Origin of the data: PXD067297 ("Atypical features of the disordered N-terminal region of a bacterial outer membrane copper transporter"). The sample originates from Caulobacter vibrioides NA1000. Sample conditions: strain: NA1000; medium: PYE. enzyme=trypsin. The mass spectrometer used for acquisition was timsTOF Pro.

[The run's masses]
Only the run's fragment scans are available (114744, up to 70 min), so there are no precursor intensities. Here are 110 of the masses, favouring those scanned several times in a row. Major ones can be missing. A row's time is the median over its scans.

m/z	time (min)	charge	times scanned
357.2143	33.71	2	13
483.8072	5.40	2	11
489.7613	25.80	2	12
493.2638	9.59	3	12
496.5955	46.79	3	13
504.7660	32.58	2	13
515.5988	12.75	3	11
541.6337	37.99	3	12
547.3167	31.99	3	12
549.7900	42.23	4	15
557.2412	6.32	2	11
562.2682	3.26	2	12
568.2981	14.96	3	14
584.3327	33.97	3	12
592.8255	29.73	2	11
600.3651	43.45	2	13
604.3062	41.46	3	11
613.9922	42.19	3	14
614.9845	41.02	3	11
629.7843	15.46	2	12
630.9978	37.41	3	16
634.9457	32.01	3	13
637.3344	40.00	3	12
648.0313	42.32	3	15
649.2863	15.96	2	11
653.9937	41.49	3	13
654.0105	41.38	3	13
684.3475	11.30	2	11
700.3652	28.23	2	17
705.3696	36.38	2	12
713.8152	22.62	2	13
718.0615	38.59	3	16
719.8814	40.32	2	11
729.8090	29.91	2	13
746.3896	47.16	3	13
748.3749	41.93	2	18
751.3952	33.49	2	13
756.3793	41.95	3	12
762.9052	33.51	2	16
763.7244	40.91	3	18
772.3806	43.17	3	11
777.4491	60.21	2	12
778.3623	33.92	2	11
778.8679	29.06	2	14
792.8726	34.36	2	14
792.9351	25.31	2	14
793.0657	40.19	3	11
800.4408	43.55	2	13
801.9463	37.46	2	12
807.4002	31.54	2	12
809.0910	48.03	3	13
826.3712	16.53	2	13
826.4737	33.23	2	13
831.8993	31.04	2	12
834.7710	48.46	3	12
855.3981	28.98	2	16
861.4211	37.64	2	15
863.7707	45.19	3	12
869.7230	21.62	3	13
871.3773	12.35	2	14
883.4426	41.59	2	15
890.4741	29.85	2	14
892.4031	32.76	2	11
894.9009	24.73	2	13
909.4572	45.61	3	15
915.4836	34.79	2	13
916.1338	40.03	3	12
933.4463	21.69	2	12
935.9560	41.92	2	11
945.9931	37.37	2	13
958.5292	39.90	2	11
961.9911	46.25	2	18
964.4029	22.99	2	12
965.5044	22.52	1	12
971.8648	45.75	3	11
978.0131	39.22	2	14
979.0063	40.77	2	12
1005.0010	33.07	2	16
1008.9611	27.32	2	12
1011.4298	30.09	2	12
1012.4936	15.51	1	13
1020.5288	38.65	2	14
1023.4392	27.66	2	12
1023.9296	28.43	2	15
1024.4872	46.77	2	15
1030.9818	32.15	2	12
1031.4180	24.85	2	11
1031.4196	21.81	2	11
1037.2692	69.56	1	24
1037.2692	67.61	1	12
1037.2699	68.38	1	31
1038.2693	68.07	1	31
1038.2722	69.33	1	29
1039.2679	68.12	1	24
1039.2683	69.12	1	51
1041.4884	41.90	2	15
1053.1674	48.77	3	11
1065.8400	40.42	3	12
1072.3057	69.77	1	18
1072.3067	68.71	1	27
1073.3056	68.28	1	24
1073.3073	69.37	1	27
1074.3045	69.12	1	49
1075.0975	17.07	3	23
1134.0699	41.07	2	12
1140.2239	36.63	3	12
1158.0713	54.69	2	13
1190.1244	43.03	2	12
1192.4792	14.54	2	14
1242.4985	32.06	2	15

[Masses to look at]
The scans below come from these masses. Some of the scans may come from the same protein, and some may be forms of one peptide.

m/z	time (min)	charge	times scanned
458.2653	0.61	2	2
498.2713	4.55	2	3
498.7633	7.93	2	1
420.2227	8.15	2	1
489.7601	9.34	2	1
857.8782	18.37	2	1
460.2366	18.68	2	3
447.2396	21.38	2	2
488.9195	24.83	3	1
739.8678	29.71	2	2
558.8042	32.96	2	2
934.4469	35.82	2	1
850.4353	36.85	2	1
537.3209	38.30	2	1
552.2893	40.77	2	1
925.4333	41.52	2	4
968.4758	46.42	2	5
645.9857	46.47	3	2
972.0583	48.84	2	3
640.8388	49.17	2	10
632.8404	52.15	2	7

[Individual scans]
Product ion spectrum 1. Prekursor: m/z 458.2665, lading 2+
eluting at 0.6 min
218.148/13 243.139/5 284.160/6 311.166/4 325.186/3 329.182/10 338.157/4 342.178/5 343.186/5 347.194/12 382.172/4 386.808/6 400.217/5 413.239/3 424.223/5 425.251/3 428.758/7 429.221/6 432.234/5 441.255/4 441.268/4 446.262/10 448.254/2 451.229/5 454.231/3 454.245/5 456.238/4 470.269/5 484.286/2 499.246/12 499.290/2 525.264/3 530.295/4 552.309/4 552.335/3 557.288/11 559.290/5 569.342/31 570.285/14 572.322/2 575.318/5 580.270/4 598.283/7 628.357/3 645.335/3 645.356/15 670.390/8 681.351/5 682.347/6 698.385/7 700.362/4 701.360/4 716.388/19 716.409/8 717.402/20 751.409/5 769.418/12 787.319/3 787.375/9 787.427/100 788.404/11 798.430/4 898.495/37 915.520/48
Assignments: 218.148 -> y2 | 325.186 -> b4-NH3 | 329.182 -> y3-H2O | 342.178 -> int(AAAQ) | 347.194 -> y3 | 446.262 -> y4 | 470.269 -> b5 | 552.309 -> b6-NH3 | 557.288 -> y5-NH3 | 569.342 -> b6 | 645.356 -> y6 | 670.390 -> a7 | 681.351 -> b7-NH3 | 698.385 -> b7 | 716.388 -> y7 | 751.409 -> b8-H2O | 769.418 -> b8 | 787.427 -> y8 | 915.520 -> precursor
Candidates, best first:
  KAAAQVEAK | very strong, 99%
From: DUF1993 domain-containing protein (CCNA_03769, A0A0H3CD32)

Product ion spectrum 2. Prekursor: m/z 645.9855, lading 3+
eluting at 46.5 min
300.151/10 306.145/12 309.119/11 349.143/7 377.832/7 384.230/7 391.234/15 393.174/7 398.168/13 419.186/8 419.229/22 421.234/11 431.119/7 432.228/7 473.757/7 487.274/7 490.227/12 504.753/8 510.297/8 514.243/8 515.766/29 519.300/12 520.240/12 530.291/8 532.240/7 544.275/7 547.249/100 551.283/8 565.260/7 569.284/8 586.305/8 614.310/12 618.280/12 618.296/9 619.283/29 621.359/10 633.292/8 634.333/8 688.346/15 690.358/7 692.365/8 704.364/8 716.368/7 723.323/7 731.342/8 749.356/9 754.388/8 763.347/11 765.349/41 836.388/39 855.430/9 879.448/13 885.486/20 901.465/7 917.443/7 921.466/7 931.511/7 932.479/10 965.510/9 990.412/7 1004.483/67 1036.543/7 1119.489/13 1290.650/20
Assignments: 391.234 -> a4 | 419.186 -> y3 | 419.229 -> b4 | 490.227 -> y4 | 547.249 -> y5 | 618.280 -> y6 | 704.364 -> b7 | 765.349 -> y7 | 836.388 -> y8 | 932.479 -> b9 | 1004.483 -> y10 | 1119.489 -> y11
Candidates, best first:
  AIAYVEGLDPAAFAGAEDR | very strong, 99%
From: DUF1993 domain-containing protein (CCNA_03769, A0A0H3CD32)

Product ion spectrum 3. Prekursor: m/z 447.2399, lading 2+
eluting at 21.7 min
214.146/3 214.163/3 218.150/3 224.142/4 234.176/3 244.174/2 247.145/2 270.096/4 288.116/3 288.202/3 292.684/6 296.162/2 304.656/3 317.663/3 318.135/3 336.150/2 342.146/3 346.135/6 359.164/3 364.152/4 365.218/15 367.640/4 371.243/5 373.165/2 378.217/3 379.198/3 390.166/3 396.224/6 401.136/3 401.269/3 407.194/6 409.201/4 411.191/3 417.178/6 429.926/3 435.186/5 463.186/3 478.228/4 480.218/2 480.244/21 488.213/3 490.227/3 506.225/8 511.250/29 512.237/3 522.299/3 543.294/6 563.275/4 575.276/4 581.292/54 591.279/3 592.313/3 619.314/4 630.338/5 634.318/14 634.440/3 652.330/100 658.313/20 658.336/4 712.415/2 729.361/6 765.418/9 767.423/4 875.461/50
Assignments: 218.150 -> y2 | 224.142 -> b2-H2O | 288.116 -> int(ATD) | 296.162 -> b3-NH3 | 317.663 -> y6-H2O 2+ | 364.152 -> int(TDF) | 365.218 -> y3 | 396.224 -> b4-H2O | 435.186 -> int(ATDF) | 480.244 -> y4 | 511.250 -> b5-H2O | 512.237 -> b5-NH3 | 581.292 -> y5 | 634.318 -> y6-H2O | 652.330 -> y6 | 658.313 -> b6-H2O | 729.361 -> b7-H2O | 765.418 -> y7
Candidates, best first:
  QIATDFAK | very strong, 99%
From: DUF1993 domain-containing protein (CCNA_03769, A0A0H3CD32)

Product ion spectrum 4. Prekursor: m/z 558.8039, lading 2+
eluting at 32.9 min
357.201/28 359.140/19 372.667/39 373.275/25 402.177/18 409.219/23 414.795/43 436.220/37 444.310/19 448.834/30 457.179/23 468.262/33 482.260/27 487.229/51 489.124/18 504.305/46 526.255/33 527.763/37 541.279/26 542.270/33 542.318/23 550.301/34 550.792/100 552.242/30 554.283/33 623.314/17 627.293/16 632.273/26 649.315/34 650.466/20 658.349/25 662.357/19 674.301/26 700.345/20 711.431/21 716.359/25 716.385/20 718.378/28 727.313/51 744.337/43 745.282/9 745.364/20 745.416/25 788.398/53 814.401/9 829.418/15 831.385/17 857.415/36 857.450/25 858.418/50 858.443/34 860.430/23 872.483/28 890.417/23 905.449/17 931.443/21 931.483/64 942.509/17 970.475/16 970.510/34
Assignments: 372.667 -> b7 2+ | 373.275 -> y3 | 444.310 -> y4 | 487.229 -> b4 | 542.318 -> y5-NH3 | 550.301 -> precursor-NH3 2+ | 727.313 -> b7-NH3 | 744.337 -> b7 | 745.416 -> y7 | 829.418 -> a8 | 857.415 -> b8 | 931.483 -> y8 | 942.509 -> a9 | 970.510 -> b9
Candidates, best first:
  KGWDADALLK | very strong, 99%
From: DUF1993 domain-containing protein (CCNA_03769, A0A0H3CD32)

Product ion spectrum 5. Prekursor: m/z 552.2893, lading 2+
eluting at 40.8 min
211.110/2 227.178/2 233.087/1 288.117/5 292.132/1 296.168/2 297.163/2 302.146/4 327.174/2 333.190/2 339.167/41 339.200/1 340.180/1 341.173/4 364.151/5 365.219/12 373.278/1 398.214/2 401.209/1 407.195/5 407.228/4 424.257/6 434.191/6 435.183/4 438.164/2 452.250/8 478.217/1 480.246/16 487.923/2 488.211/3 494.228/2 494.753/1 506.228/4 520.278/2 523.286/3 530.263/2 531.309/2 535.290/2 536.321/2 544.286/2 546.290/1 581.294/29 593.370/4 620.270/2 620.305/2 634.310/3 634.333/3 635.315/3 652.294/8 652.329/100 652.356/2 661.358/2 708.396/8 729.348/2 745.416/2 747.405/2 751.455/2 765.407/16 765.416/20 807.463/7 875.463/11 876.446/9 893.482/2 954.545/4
Against scan 3, this peptide measures about 210.10 Da heavier. Shared peaks include that scan's y3, y4, y5, y6 and y7.
Assignments: 211.110 -> b2 | 288.117 -> int(ATD) | 339.167 -> b3 | 364.151 -> int(TDF) | 365.219 -> y3 | 424.257 -> a4 | 452.250 -> b4 | 480.246 -> y4 | 523.286 -> b5 | 581.294 -> y5 | 652.329 -> y6 | 747.405 -> y7-H2O | 765.416 -> y7 | 875.463 -> y8-H2O | 876.446 -> y8-NH3 | 893.482 -> y8
Candidates, best first:
  [-17.0265]-QVQIATDFAK | very strong, 99%
From: DUF1993 domain-containing protein (CCNA_03769, A0A0H3CD32)

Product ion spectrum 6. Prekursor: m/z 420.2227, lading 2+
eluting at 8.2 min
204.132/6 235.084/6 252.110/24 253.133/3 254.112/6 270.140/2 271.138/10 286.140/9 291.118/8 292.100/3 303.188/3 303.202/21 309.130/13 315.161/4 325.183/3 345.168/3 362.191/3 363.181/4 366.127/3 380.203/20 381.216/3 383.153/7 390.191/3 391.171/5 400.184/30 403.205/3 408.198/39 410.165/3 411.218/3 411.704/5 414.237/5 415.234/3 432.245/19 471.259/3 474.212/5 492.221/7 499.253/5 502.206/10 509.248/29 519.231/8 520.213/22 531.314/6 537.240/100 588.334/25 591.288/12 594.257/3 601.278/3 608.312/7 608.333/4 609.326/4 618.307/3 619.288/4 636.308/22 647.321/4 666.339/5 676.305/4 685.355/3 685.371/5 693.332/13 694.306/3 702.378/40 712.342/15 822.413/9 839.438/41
Assignments: 204.132 -> y2 | 235.084 -> b2-NH3 | 252.110 -> b2 | 271.138 -> int(NGV) | 286.140 -> int(GVE) | 291.118 -> b3-H2O | 292.100 -> b3-NH3 | 303.202 -> y3 | 309.130 -> b3 | 380.203 -> a4 | 390.191 -> b4-H2O | 391.171 -> b4-NH3 | 400.184 -> int(NGVE) | 408.198 -> b4 | 411.218 -> precursor-H2O 2+ | 411.704 -> precursor-NH3 2+ | 414.237 -> y4-H2O | 432.245 -> y4 | 509.248 -> a5 | 519.231 -> b5-H2O | 520.213 -> b5-NH3 | 531.314 -> y5 | 537.240 -> b5 | 588.334 -> y6 | 608.312 -> a6 | 619.288 -> b6-NH3 | 636.308 -> b6 | 676.305 -> b7-NH3 | 685.355 -> y7-NH3 | 693.332 -> b7 | 702.378 -> y7 | 839.438 -> precursor
Candidates, best first:
  HNGVEVGK | very strong, 99%
From: DUF1993 domain-containing protein (CCNA_03769, A0A0H3CD32)

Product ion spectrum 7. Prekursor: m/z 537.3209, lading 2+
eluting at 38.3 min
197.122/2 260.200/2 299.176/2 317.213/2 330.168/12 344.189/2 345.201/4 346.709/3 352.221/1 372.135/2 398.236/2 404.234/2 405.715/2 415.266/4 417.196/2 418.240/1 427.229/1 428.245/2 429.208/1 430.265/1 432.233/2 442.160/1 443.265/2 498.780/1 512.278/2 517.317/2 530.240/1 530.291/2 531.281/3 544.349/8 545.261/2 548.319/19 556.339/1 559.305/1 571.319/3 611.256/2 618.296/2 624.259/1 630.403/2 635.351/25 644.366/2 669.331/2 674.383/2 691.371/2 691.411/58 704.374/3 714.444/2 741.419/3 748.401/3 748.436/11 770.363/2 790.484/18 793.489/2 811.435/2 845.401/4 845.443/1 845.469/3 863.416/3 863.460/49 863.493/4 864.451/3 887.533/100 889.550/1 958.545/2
Assignments: 260.200 -> y2 | 317.213 -> y3 | 398.236 -> int(VQGL) | 428.245 -> y4-NH3 | 443.265 -> int(VPVF) | 512.278 -> b5-H2O | 530.291 -> b5 | 544.349 -> y5 | 571.319 -> int(PVFVQ) | 674.383 -> y6-NH3 | 691.411 -> y6 | 790.484 -> y7 | 887.533 -> y8
Candidates, best first:
  SVPVFVQGLK | very strong, 99%
From: DUF1993 domain-containing protein (CCNA_03769, A0A0H3CD32)

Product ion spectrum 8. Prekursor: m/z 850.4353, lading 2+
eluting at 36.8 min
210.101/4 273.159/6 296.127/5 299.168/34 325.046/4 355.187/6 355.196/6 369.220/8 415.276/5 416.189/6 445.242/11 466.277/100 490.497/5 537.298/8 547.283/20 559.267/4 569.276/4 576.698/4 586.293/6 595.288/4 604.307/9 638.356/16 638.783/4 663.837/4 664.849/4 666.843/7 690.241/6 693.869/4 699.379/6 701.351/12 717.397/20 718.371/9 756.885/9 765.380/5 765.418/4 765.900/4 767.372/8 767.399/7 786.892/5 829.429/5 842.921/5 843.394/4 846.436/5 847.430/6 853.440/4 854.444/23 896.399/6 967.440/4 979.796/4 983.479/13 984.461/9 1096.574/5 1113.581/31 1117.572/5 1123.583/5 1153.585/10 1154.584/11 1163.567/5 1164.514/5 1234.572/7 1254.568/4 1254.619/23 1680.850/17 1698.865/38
Assignments: 299.168 -> b3 | 369.220 -> y3 | 466.277 -> y4 | 547.283 -> b5 | 586.293 -> b6-H2O | 604.307 -> b6 | 638.356 -> y6 | 699.379 -> b7-H2O | 701.351 -> y13 2+ | 717.397 -> b7 | 756.885 -> y14-NH3 2+ | 765.380 -> y14 2+ | 767.399 -> y7 | 846.436 -> b8 | 854.444 -> y8 | 983.479 -> y9 | 1096.574 -> y10 | 1153.585 -> y11 | 1154.584 -> y11 13C | 1163.567 -> b11 | 1234.572 -> b12 | 1254.619 -> y12
Candidates, best first:
  GLQFTGLESETAPPPR | very strong, 99%
From: DNA repair protein RadA (radA, A0A0H3C7A4)

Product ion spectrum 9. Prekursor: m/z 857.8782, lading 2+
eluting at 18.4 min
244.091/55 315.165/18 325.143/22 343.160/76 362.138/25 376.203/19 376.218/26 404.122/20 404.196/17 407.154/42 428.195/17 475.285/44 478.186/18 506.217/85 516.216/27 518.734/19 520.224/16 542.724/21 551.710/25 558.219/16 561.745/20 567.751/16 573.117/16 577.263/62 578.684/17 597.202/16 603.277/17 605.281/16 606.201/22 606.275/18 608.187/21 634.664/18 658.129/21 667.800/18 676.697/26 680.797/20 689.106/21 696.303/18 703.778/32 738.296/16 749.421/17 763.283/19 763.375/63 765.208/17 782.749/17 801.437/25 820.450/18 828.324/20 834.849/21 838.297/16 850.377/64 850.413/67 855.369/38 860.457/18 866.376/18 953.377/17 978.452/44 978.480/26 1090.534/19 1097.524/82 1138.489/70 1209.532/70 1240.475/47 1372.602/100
Assignments: 244.091 -> b3 | 315.165 -> a4 | 343.160 -> b4 | 376.218 -> y3 | 475.285 -> y4 | 506.217 -> b5 | 577.263 -> b6 | 605.281 -> y11 2+ | 763.375 -> y7 | 850.413 -> y8 | 978.480 -> y9 | 1138.489 -> y10 | 1209.532 -> y11 | 1240.475 -> b12 | 1372.602 -> y12
Candidates, best first:
  DGAVYAC[+57.0215]QSC[+57.0215]GAVQTK | very strong, 99%
From: DNA repair protein RadA (radA, A0A0H3C7A4)

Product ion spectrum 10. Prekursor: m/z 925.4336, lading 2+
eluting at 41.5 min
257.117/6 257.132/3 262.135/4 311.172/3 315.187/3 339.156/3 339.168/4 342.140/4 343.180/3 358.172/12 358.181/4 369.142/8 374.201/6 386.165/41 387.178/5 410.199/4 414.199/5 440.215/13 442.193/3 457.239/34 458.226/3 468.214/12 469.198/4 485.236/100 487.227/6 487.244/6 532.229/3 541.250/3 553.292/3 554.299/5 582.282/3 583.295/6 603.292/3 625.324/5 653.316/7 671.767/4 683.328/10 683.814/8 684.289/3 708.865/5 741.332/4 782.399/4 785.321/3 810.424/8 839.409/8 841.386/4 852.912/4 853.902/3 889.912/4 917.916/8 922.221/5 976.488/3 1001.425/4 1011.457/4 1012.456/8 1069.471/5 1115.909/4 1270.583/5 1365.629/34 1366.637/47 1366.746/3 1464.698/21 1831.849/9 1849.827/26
Assignments: 358.172 -> a4 | 369.142 -> b4-NH3 | 386.165 -> b4 | 414.199 -> int(GQEV) | 440.215 -> y8-NH3 2+ | 457.239 -> a5 | 468.214 -> b5-NH3 | 485.236 -> b5 | 553.292 -> y5 | 582.282 -> b6 | 625.324 -> a7 | 653.316 -> b7 | 683.328 -> y12 2+ | 839.409 -> b8 | 889.912 -> y16 2+ | 1011.457 -> y9 | 1069.471 -> b10 | 1365.629 -> y12 | 1366.637 -> y12 13C | 1464.698 -> y13
Candidates, best first:
  AGQEVPAWDDVETSFAK | very strong, 99%
From: DUF1993 domain-containing protein (CCNA_03769, A0A0H3CD32)

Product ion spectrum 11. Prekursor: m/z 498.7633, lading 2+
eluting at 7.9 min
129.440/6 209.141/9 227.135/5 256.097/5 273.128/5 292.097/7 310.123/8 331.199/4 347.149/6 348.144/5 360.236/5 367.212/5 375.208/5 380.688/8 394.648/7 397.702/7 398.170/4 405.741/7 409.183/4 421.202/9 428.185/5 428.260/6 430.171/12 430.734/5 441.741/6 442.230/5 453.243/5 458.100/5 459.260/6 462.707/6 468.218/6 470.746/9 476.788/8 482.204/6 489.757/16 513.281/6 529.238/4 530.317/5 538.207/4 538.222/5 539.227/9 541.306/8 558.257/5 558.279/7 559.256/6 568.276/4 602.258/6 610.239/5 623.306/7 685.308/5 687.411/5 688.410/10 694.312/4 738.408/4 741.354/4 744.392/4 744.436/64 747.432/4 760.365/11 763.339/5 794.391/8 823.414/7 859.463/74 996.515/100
Compared with scan 6, this peptide measures about 157.08 Da heavier. Shifted by that mass: that scan's b2 to 409.183 (b4 here), b5 to 694.312 (b7 here), y7 to 859.463 (y8 here).
Assignments: 360.236 -> y3 | 409.183 -> b4 | 489.757 -> precursor-H2O 2+ | 538.222 -> b5 | 687.411 -> y6 | 694.312 -> b7 | 744.436 -> y7 | 859.463 -> y8 | 996.515 -> precursor
Candidates, best first:
  HN[+0.9840]GVEVGKR | very strong, 99%
From: DUF1993 domain-containing protein (CCNA_03769, A0A0H3CD32)

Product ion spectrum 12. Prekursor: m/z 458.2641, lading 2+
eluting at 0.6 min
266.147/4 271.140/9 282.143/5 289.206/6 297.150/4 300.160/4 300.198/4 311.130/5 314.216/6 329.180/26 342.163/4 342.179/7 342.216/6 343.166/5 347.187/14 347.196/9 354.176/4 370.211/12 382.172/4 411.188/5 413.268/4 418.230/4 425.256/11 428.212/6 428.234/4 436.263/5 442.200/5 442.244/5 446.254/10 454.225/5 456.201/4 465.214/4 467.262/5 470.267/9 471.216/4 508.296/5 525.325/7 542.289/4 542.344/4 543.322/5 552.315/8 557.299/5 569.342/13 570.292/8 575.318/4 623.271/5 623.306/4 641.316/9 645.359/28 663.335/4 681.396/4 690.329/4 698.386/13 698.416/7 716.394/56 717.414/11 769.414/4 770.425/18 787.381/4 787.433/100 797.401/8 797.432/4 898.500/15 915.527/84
Same precursor as scan 1 and at about the same time. Recurring here: that scan's b6, b7, b8, y3, y4, y6, y7 and y8.
Assignments: 271.140 -> int(AAQ) | 329.180 -> y3-H2O | 342.179 -> int(AAAQ) | 342.216 -> b4 | 347.196 -> y3 | 370.211 -> int(AAQV) | 428.212 -> int(AQVE) | 446.254 -> y4 | 470.267 -> b5 | 552.315 -> b6-NH3 | 557.299 -> y5-NH3 | 569.342 -> b6 | 645.359 -> y6 | 698.386 -> b7 | 716.394 -> y7 | 769.414 -> b8 | 787.433 -> y8 | 915.527 -> precursor
Candidates, best first:
  KAAAQVEAK | very strong, 99%
From: DUF1993 domain-containing protein (CCNA_03769, A0A0H3CD32)

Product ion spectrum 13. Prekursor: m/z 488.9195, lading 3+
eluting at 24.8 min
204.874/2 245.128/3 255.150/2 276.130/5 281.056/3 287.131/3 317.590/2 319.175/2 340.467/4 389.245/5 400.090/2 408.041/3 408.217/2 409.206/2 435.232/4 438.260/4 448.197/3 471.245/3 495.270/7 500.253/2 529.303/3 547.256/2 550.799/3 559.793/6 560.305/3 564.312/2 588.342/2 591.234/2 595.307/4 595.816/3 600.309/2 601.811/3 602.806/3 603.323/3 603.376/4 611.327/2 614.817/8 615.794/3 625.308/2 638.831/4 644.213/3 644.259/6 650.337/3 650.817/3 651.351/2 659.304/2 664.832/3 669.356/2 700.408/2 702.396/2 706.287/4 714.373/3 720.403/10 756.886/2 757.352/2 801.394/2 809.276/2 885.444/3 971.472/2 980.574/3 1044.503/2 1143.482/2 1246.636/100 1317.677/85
Assignments: 276.130 -> b3 | 389.245 -> y3 | 495.270 -> y8 2+ | 550.799 -> y9-H2O 2+ | 559.793 -> y9 2+ | 591.234 -> b6 | 595.307 -> b11 2+ | 603.376 -> y5 | 614.817 -> y11-H2O 2+ | 650.337 -> y12-H2O 2+ | 650.817 -> y12-NH3 2+ | 700.408 -> y6-H2O | 1246.636 -> y11 | 1317.677 -> y12
Candidates, best first:
  FAGAEDRDITLTR | very strong, 99%
From: DUF1993 domain-containing protein (CCNA_03769, A0A0H3CD32)

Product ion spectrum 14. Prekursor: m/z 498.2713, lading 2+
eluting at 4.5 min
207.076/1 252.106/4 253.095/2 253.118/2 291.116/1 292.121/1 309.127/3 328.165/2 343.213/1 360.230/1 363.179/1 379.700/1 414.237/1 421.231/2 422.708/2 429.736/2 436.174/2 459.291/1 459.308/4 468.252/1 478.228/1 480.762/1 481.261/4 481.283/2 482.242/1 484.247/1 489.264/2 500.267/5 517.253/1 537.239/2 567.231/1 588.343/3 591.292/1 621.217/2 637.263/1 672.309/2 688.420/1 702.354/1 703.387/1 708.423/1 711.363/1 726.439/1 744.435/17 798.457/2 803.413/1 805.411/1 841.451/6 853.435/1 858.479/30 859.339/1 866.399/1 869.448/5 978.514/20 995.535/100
Relative to scan 11, this peptide measures about 0.98 Da lighter. Recurring here: that scan's y3 and y7. Shifted by that mass: that scan's b5 to 537.239, y8 to 858.479.
Assignments: 252.106 -> b2 | 291.116 -> b3-H2O | 309.127 -> b3 | 343.213 -> y3-NH3 | 360.230 -> y3 | 421.231 -> y8-NH3 2+ | 429.736 -> y8 2+ | 459.308 -> y4 | 489.264 -> precursor-H2O 2+ | 537.239 -> b5 | 588.343 -> y5 | 726.439 -> y7-H2O | 744.435 -> y7 | 803.413 -> b8-H2O | 841.451 -> y8-NH3 | 858.479 -> y8 | 995.535 -> precursor
Candidates, best first:
  HNGVEVGKR | very strong, 99%
From: DUF1993 domain-containing protein (CCNA_03769, A0A0H3CD32)

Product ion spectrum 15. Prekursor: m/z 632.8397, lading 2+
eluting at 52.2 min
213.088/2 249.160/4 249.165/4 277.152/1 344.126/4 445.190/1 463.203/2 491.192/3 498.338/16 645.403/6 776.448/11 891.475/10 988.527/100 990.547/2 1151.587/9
Assignments: 213.088 -> int(PD) | 249.160 -> a2 | 277.152 -> b2 | 344.126 -> int(PDM) | 491.192 -> int(PDMF) | 498.338 -> y4 | 645.403 -> y5 | 776.448 -> y6 | 891.475 -> y7 | 988.527 -> y8 | 1151.587 -> y9
Candidates, best first:
  LYPDMFPLIR | very strong, 99%
From: DUF1993 domain-containing protein (CCNA_03769, A0A0H3CD32)

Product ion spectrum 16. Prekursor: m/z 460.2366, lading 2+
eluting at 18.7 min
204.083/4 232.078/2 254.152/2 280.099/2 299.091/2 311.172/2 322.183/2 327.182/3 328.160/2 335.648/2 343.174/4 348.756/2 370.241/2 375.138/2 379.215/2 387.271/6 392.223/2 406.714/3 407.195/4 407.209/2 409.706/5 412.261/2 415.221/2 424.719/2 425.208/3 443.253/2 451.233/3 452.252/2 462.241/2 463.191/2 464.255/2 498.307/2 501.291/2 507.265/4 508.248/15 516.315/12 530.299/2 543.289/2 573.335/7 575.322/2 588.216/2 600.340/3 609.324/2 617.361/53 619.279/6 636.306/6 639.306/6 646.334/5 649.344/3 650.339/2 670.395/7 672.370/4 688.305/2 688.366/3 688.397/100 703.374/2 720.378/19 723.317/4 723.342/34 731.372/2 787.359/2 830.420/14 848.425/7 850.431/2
Assignments: 204.083 -> a2 | 232.078 -> b2 | 370.241 -> y3-NH3 | 387.271 -> y3 | 415.221 -> int(ATEL) | 424.719 -> y7 2+ | 443.253 -> int(TELV) | 451.233 -> precursor-H2O 2+ | 498.307 -> y4-H2O | 516.315 -> y4 | 600.340 -> y5-NH3 | 617.361 -> y5 | 670.395 -> y6-H2O | 688.397 -> y6 | 830.420 -> y7-H2O | 848.425 -> y7
Candidates, best first:
  AC[+57.0215]ATELVR | very strong, 99%
From: DNA repair protein RadA (radA, A0A0H3C7A4)

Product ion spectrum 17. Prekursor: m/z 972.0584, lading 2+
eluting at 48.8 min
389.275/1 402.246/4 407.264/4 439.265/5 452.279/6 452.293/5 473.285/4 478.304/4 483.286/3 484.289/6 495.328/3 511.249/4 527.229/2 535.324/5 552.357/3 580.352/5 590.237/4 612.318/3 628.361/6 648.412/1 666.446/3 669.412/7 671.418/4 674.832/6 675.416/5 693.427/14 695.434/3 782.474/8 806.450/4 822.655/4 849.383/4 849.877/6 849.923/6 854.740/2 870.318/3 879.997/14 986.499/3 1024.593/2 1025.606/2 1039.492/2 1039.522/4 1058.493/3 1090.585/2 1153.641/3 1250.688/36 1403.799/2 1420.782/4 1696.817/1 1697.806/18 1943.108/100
Assignments: 402.246 -> y4 | 452.293 -> b5 | 473.285 -> y5 | 484.289 -> y11 2+ | 580.352 -> b7 | 669.412 -> y7 | 675.416 -> b8-H2O | 693.427 -> b8 | 782.474 -> y8 | 879.997 -> y20 2+ | 1024.593 -> y12 | 1090.585 -> b13 | 1153.641 -> y13 | 1250.688 -> y14 | 1420.782 -> y16 | 1943.108 -> precursor
Candidates, best first:
  ALGPLAGLPEGGGALPVAGVAR | very strong, 99%
From: DNA repair protein RadA (radA, A0A0H3C7A4)

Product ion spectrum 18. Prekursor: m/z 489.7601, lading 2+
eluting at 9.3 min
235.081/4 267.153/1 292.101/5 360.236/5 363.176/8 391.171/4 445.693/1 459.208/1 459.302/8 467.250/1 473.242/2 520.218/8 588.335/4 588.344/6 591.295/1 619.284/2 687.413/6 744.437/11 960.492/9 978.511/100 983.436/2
Relative to scan 14, the neutral mass is about 17.02 Da lighter. Shared peaks include that scan's y3, y4, y5 and y7. Shifted by that mass: scan 14's b2 to 235.081, b3 to 292.101, b5 to 520.218.
Assignments: 235.081 -> b2 | 292.101 -> b3 | 360.236 -> y3 | 363.176 -> a4 | 391.171 -> b4 | 459.302 -> y4 | 520.218 -> b5 | 588.344 -> y5 | 619.284 -> b6 | 687.413 -> y6 | 744.437 -> y7 | 978.511 -> precursor
Candidates, best first:
  HN[-17.0265]GVEVGKR | moderate, 75%
From: DUF1993 domain-containing protein (CCNA_03769, A0A0H3CD32), if the peptide is right

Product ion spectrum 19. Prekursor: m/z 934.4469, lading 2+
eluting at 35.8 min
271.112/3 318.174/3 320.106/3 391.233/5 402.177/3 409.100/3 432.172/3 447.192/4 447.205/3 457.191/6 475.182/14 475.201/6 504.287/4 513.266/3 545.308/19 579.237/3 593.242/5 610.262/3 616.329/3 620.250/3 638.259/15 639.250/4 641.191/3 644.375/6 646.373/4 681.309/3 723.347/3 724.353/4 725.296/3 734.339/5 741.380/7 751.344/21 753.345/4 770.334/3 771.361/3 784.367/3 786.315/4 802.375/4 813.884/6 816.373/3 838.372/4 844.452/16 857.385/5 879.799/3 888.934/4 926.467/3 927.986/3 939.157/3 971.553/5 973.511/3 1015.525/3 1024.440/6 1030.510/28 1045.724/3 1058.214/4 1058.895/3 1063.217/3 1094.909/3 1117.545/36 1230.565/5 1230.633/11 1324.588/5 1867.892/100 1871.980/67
Assignments: 447.205 -> a5 | 457.191 -> b5-H2O | 475.201 -> b5 | 545.308 -> y4 | 610.262 -> a6 | 620.250 -> b6-H2O | 638.259 -> b6 | 644.375 -> y5 | 723.347 -> a7 | 724.353 -> y13-NH3 2+ | 751.344 -> b7 | 838.372 -> b8 | 844.452 -> y7 | 973.511 -> y8 | 1024.440 -> b10 | 1030.510 -> y9 | 1117.545 -> y10 | 1230.633 -> y11 | 1867.892 -> precursor
Candidates, best first:
  GVSC[+57.0215]AYISGEEAVEQIR | very strong, 99%
From: DNA repair protein RadA (radA, A0A0H3C7A4)

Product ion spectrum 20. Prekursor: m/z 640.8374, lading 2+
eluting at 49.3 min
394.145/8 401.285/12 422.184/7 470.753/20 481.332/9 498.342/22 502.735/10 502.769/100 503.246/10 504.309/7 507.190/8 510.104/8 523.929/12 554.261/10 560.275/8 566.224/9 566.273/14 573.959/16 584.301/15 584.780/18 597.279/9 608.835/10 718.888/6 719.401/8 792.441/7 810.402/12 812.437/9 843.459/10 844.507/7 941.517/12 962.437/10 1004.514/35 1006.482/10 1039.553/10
Against scan 15, the neutral mass is about 16.00 Da heavier. The peaks in common include that scan's y4. Moved by the same mass: that scan's y6 to 792.441, y8 to 1004.514.
Assignments: 401.285 -> y3 | 498.342 -> y4 | 502.769 -> y8 2+ | 507.190 -> int(PDM[+15.9949]F) | 584.301 -> y9 2+ | 792.441 -> y6 | 1004.514 -> y8
Candidates, best first:
  LYPDM[+15.9949]FPLIR | very strong, 99%
From: DUF1993 domain-containing protein (CCNA_03769, A0A0H3CD32)

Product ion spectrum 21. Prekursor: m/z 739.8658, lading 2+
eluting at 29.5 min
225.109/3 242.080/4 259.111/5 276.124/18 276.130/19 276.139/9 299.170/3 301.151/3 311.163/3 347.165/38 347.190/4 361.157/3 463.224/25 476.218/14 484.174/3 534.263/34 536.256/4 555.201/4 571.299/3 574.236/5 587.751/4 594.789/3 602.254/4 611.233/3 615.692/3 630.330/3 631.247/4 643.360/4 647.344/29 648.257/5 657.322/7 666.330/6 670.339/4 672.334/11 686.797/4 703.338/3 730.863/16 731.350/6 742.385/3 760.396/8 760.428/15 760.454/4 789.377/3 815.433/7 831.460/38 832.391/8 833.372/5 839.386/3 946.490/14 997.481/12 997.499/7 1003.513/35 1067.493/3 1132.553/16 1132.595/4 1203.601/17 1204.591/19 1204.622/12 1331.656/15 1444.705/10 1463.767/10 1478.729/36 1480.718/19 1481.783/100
Assignments: 259.111 -> b2-NH3 | 276.130 -> b2 | 347.165 -> b3 | 463.224 -> y4 | 476.218 -> b4 | 534.263 -> y5 | 630.330 -> y6-NH3 | 631.247 -> b6-NH3 | 647.344 -> y6 | 648.257 -> b6 | 657.322 -> y13-H2O 2+ | 666.330 -> y13 2+ | 730.863 -> precursor-H2O 2+ | 731.350 -> precursor-NH3 2+ | 760.428 -> y7 | 831.460 -> y8 | 832.391 -> b8 | 946.490 -> y9 | 1003.513 -> y10 | 1132.553 -> y11 | 1203.601 -> y12 | 1331.656 -> y13
Candidates, best first:
  FQAEGDALLASNSR | very strong, 99%
From: Oxidoreductase (CCNA_01178, A0A0H3C6N8)

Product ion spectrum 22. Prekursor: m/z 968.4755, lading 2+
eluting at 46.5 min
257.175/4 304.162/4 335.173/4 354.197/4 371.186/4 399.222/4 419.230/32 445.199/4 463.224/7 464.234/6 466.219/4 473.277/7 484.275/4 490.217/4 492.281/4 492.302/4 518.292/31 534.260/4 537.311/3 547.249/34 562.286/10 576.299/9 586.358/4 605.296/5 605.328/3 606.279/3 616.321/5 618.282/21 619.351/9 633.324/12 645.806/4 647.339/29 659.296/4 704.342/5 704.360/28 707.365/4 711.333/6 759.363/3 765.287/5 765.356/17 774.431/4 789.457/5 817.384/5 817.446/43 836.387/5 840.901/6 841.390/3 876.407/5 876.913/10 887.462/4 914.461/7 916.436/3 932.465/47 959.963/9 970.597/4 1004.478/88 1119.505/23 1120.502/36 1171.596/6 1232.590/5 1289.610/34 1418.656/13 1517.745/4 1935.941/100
The same neutral mass as scan 2, at another charge and at about the same time. Recurring here: scan 2's b7, b9, y5, y6, y7, y8, y10 and y11.
Assignments: 399.222 -> int(VEGL) | 419.230 -> b4 | 518.292 -> b5 | 547.249 -> y5 | 618.282 -> y6 | 647.339 -> b6 | 704.360 -> b7 | 759.363 -> y15 2+ | 765.356 -> y7 | 817.446 -> b8 | 836.387 -> y8 | 840.901 -> y16 2+ | 876.407 -> y17 2+ | 876.913 -> y17 2+ 13C | 914.461 -> b9-H2O | 932.465 -> b9 | 959.963 -> precursor-NH3 2+ | 1004.478 -> y10 | 1119.505 -> y11 | 1171.596 -> b12 | 1232.590 -> y12 | 1289.610 -> y13 | 1418.656 -> y14 | 1517.745 -> b16 | 1935.941 -> precursor
Candidates, best first:
  AIAYVEGLDPAAFAGAEDR | very strong, 99%
From: DUF1993 domain-containing protein (CCNA_03769, A0A0H3CD32)

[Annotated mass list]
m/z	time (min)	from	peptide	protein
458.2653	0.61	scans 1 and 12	KAAAQVEAK	DUF1993 domain-containing protein (A0A0H3CD32)
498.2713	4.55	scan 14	HNGVEVGKR	DUF1993 domain-containing protein (A0A0H3CD32)
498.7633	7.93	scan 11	HN[+0.9840]GVEVGKR	DUF1993 domain-containing protein (A0A0H3CD32)
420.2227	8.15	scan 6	HNGVEVGK	DUF1993 domain-containing protein (A0A0H3CD32)
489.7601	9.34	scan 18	HN[-17.0265]GVEVGKR (uncertain)	DUF1993 domain-containing protein (A0A0H3CD32), if the peptide is right
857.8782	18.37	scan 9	DGAVYAC[+57.0215]QSC[+57.0215]GAVQTK	radA
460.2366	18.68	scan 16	AC[+57.0215]ATELVR	radA
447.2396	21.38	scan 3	QIATDFAK	DUF1993 domain-containing protein (A0A0H3CD32)
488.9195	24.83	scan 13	FAGAEDRDITLTR	DUF1993 domain-containing protein (A0A0H3CD32)
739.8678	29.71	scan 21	FQAEGDALLASNSR	Oxidoreductase (A0A0H3C6N8)
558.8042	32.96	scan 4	KGWDADALLK	DUF1993 domain-containing protein (A0A0H3CD32)
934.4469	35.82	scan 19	GVSC[+57.0215]AYISGEEAVEQIR	radA
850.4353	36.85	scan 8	GLQFTGLESETAPPPR	radA
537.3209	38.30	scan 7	SVPVFVQGLK	DUF1993 domain-containing protein (A0A0H3CD32)
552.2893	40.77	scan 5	[-17.0265]-QVQIATDFAK	DUF1993 domain-containing protein (A0A0H3CD32)
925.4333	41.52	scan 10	AGQEVPAWDDVETSFAK	DUF1993 domain-containing protein (A0A0H3CD32)
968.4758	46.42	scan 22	AIAYVEGLDPAAFAGAEDR	DUF1993 domain-containing protein (A0A0H3CD32)
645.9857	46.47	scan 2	AIAYVEGLDPAAFAGAEDR	DUF1993 domain-containing protein (A0A0H3CD32)
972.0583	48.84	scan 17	ALGPLAGLPEGGGALPVAGVAR	radA
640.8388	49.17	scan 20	LYPDM[+15.9949]FPLIR	DUF1993 domain-containing protein (A0A0H3CD32)
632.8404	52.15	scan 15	LYPDMFPLIR	DUF1993 domain-containing protein (A0A0H3CD32)

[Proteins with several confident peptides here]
- Scans 1, 2, 3, 4, 5, 6, 7, 10, 11, 12, 13, 14, 15, 20 and 22: 11 peptides of DUF1993 domain-containing protein (CCNA_03769, A0A0H3CD32). These scans cover residues 9-18, 26-43, 46-65, 72-88, 96-120 and 154-162 of its 168 residues. Scan 18 may belong here too.
- Scans 8, 9, 16, 17 and 19: 5 peptides of DNA repair protein RadA (radA, A0A0H3C7A4). These scans cover residues 4-19, 55-70, 117-133, 194-201 and 422-443 of its 460 residues.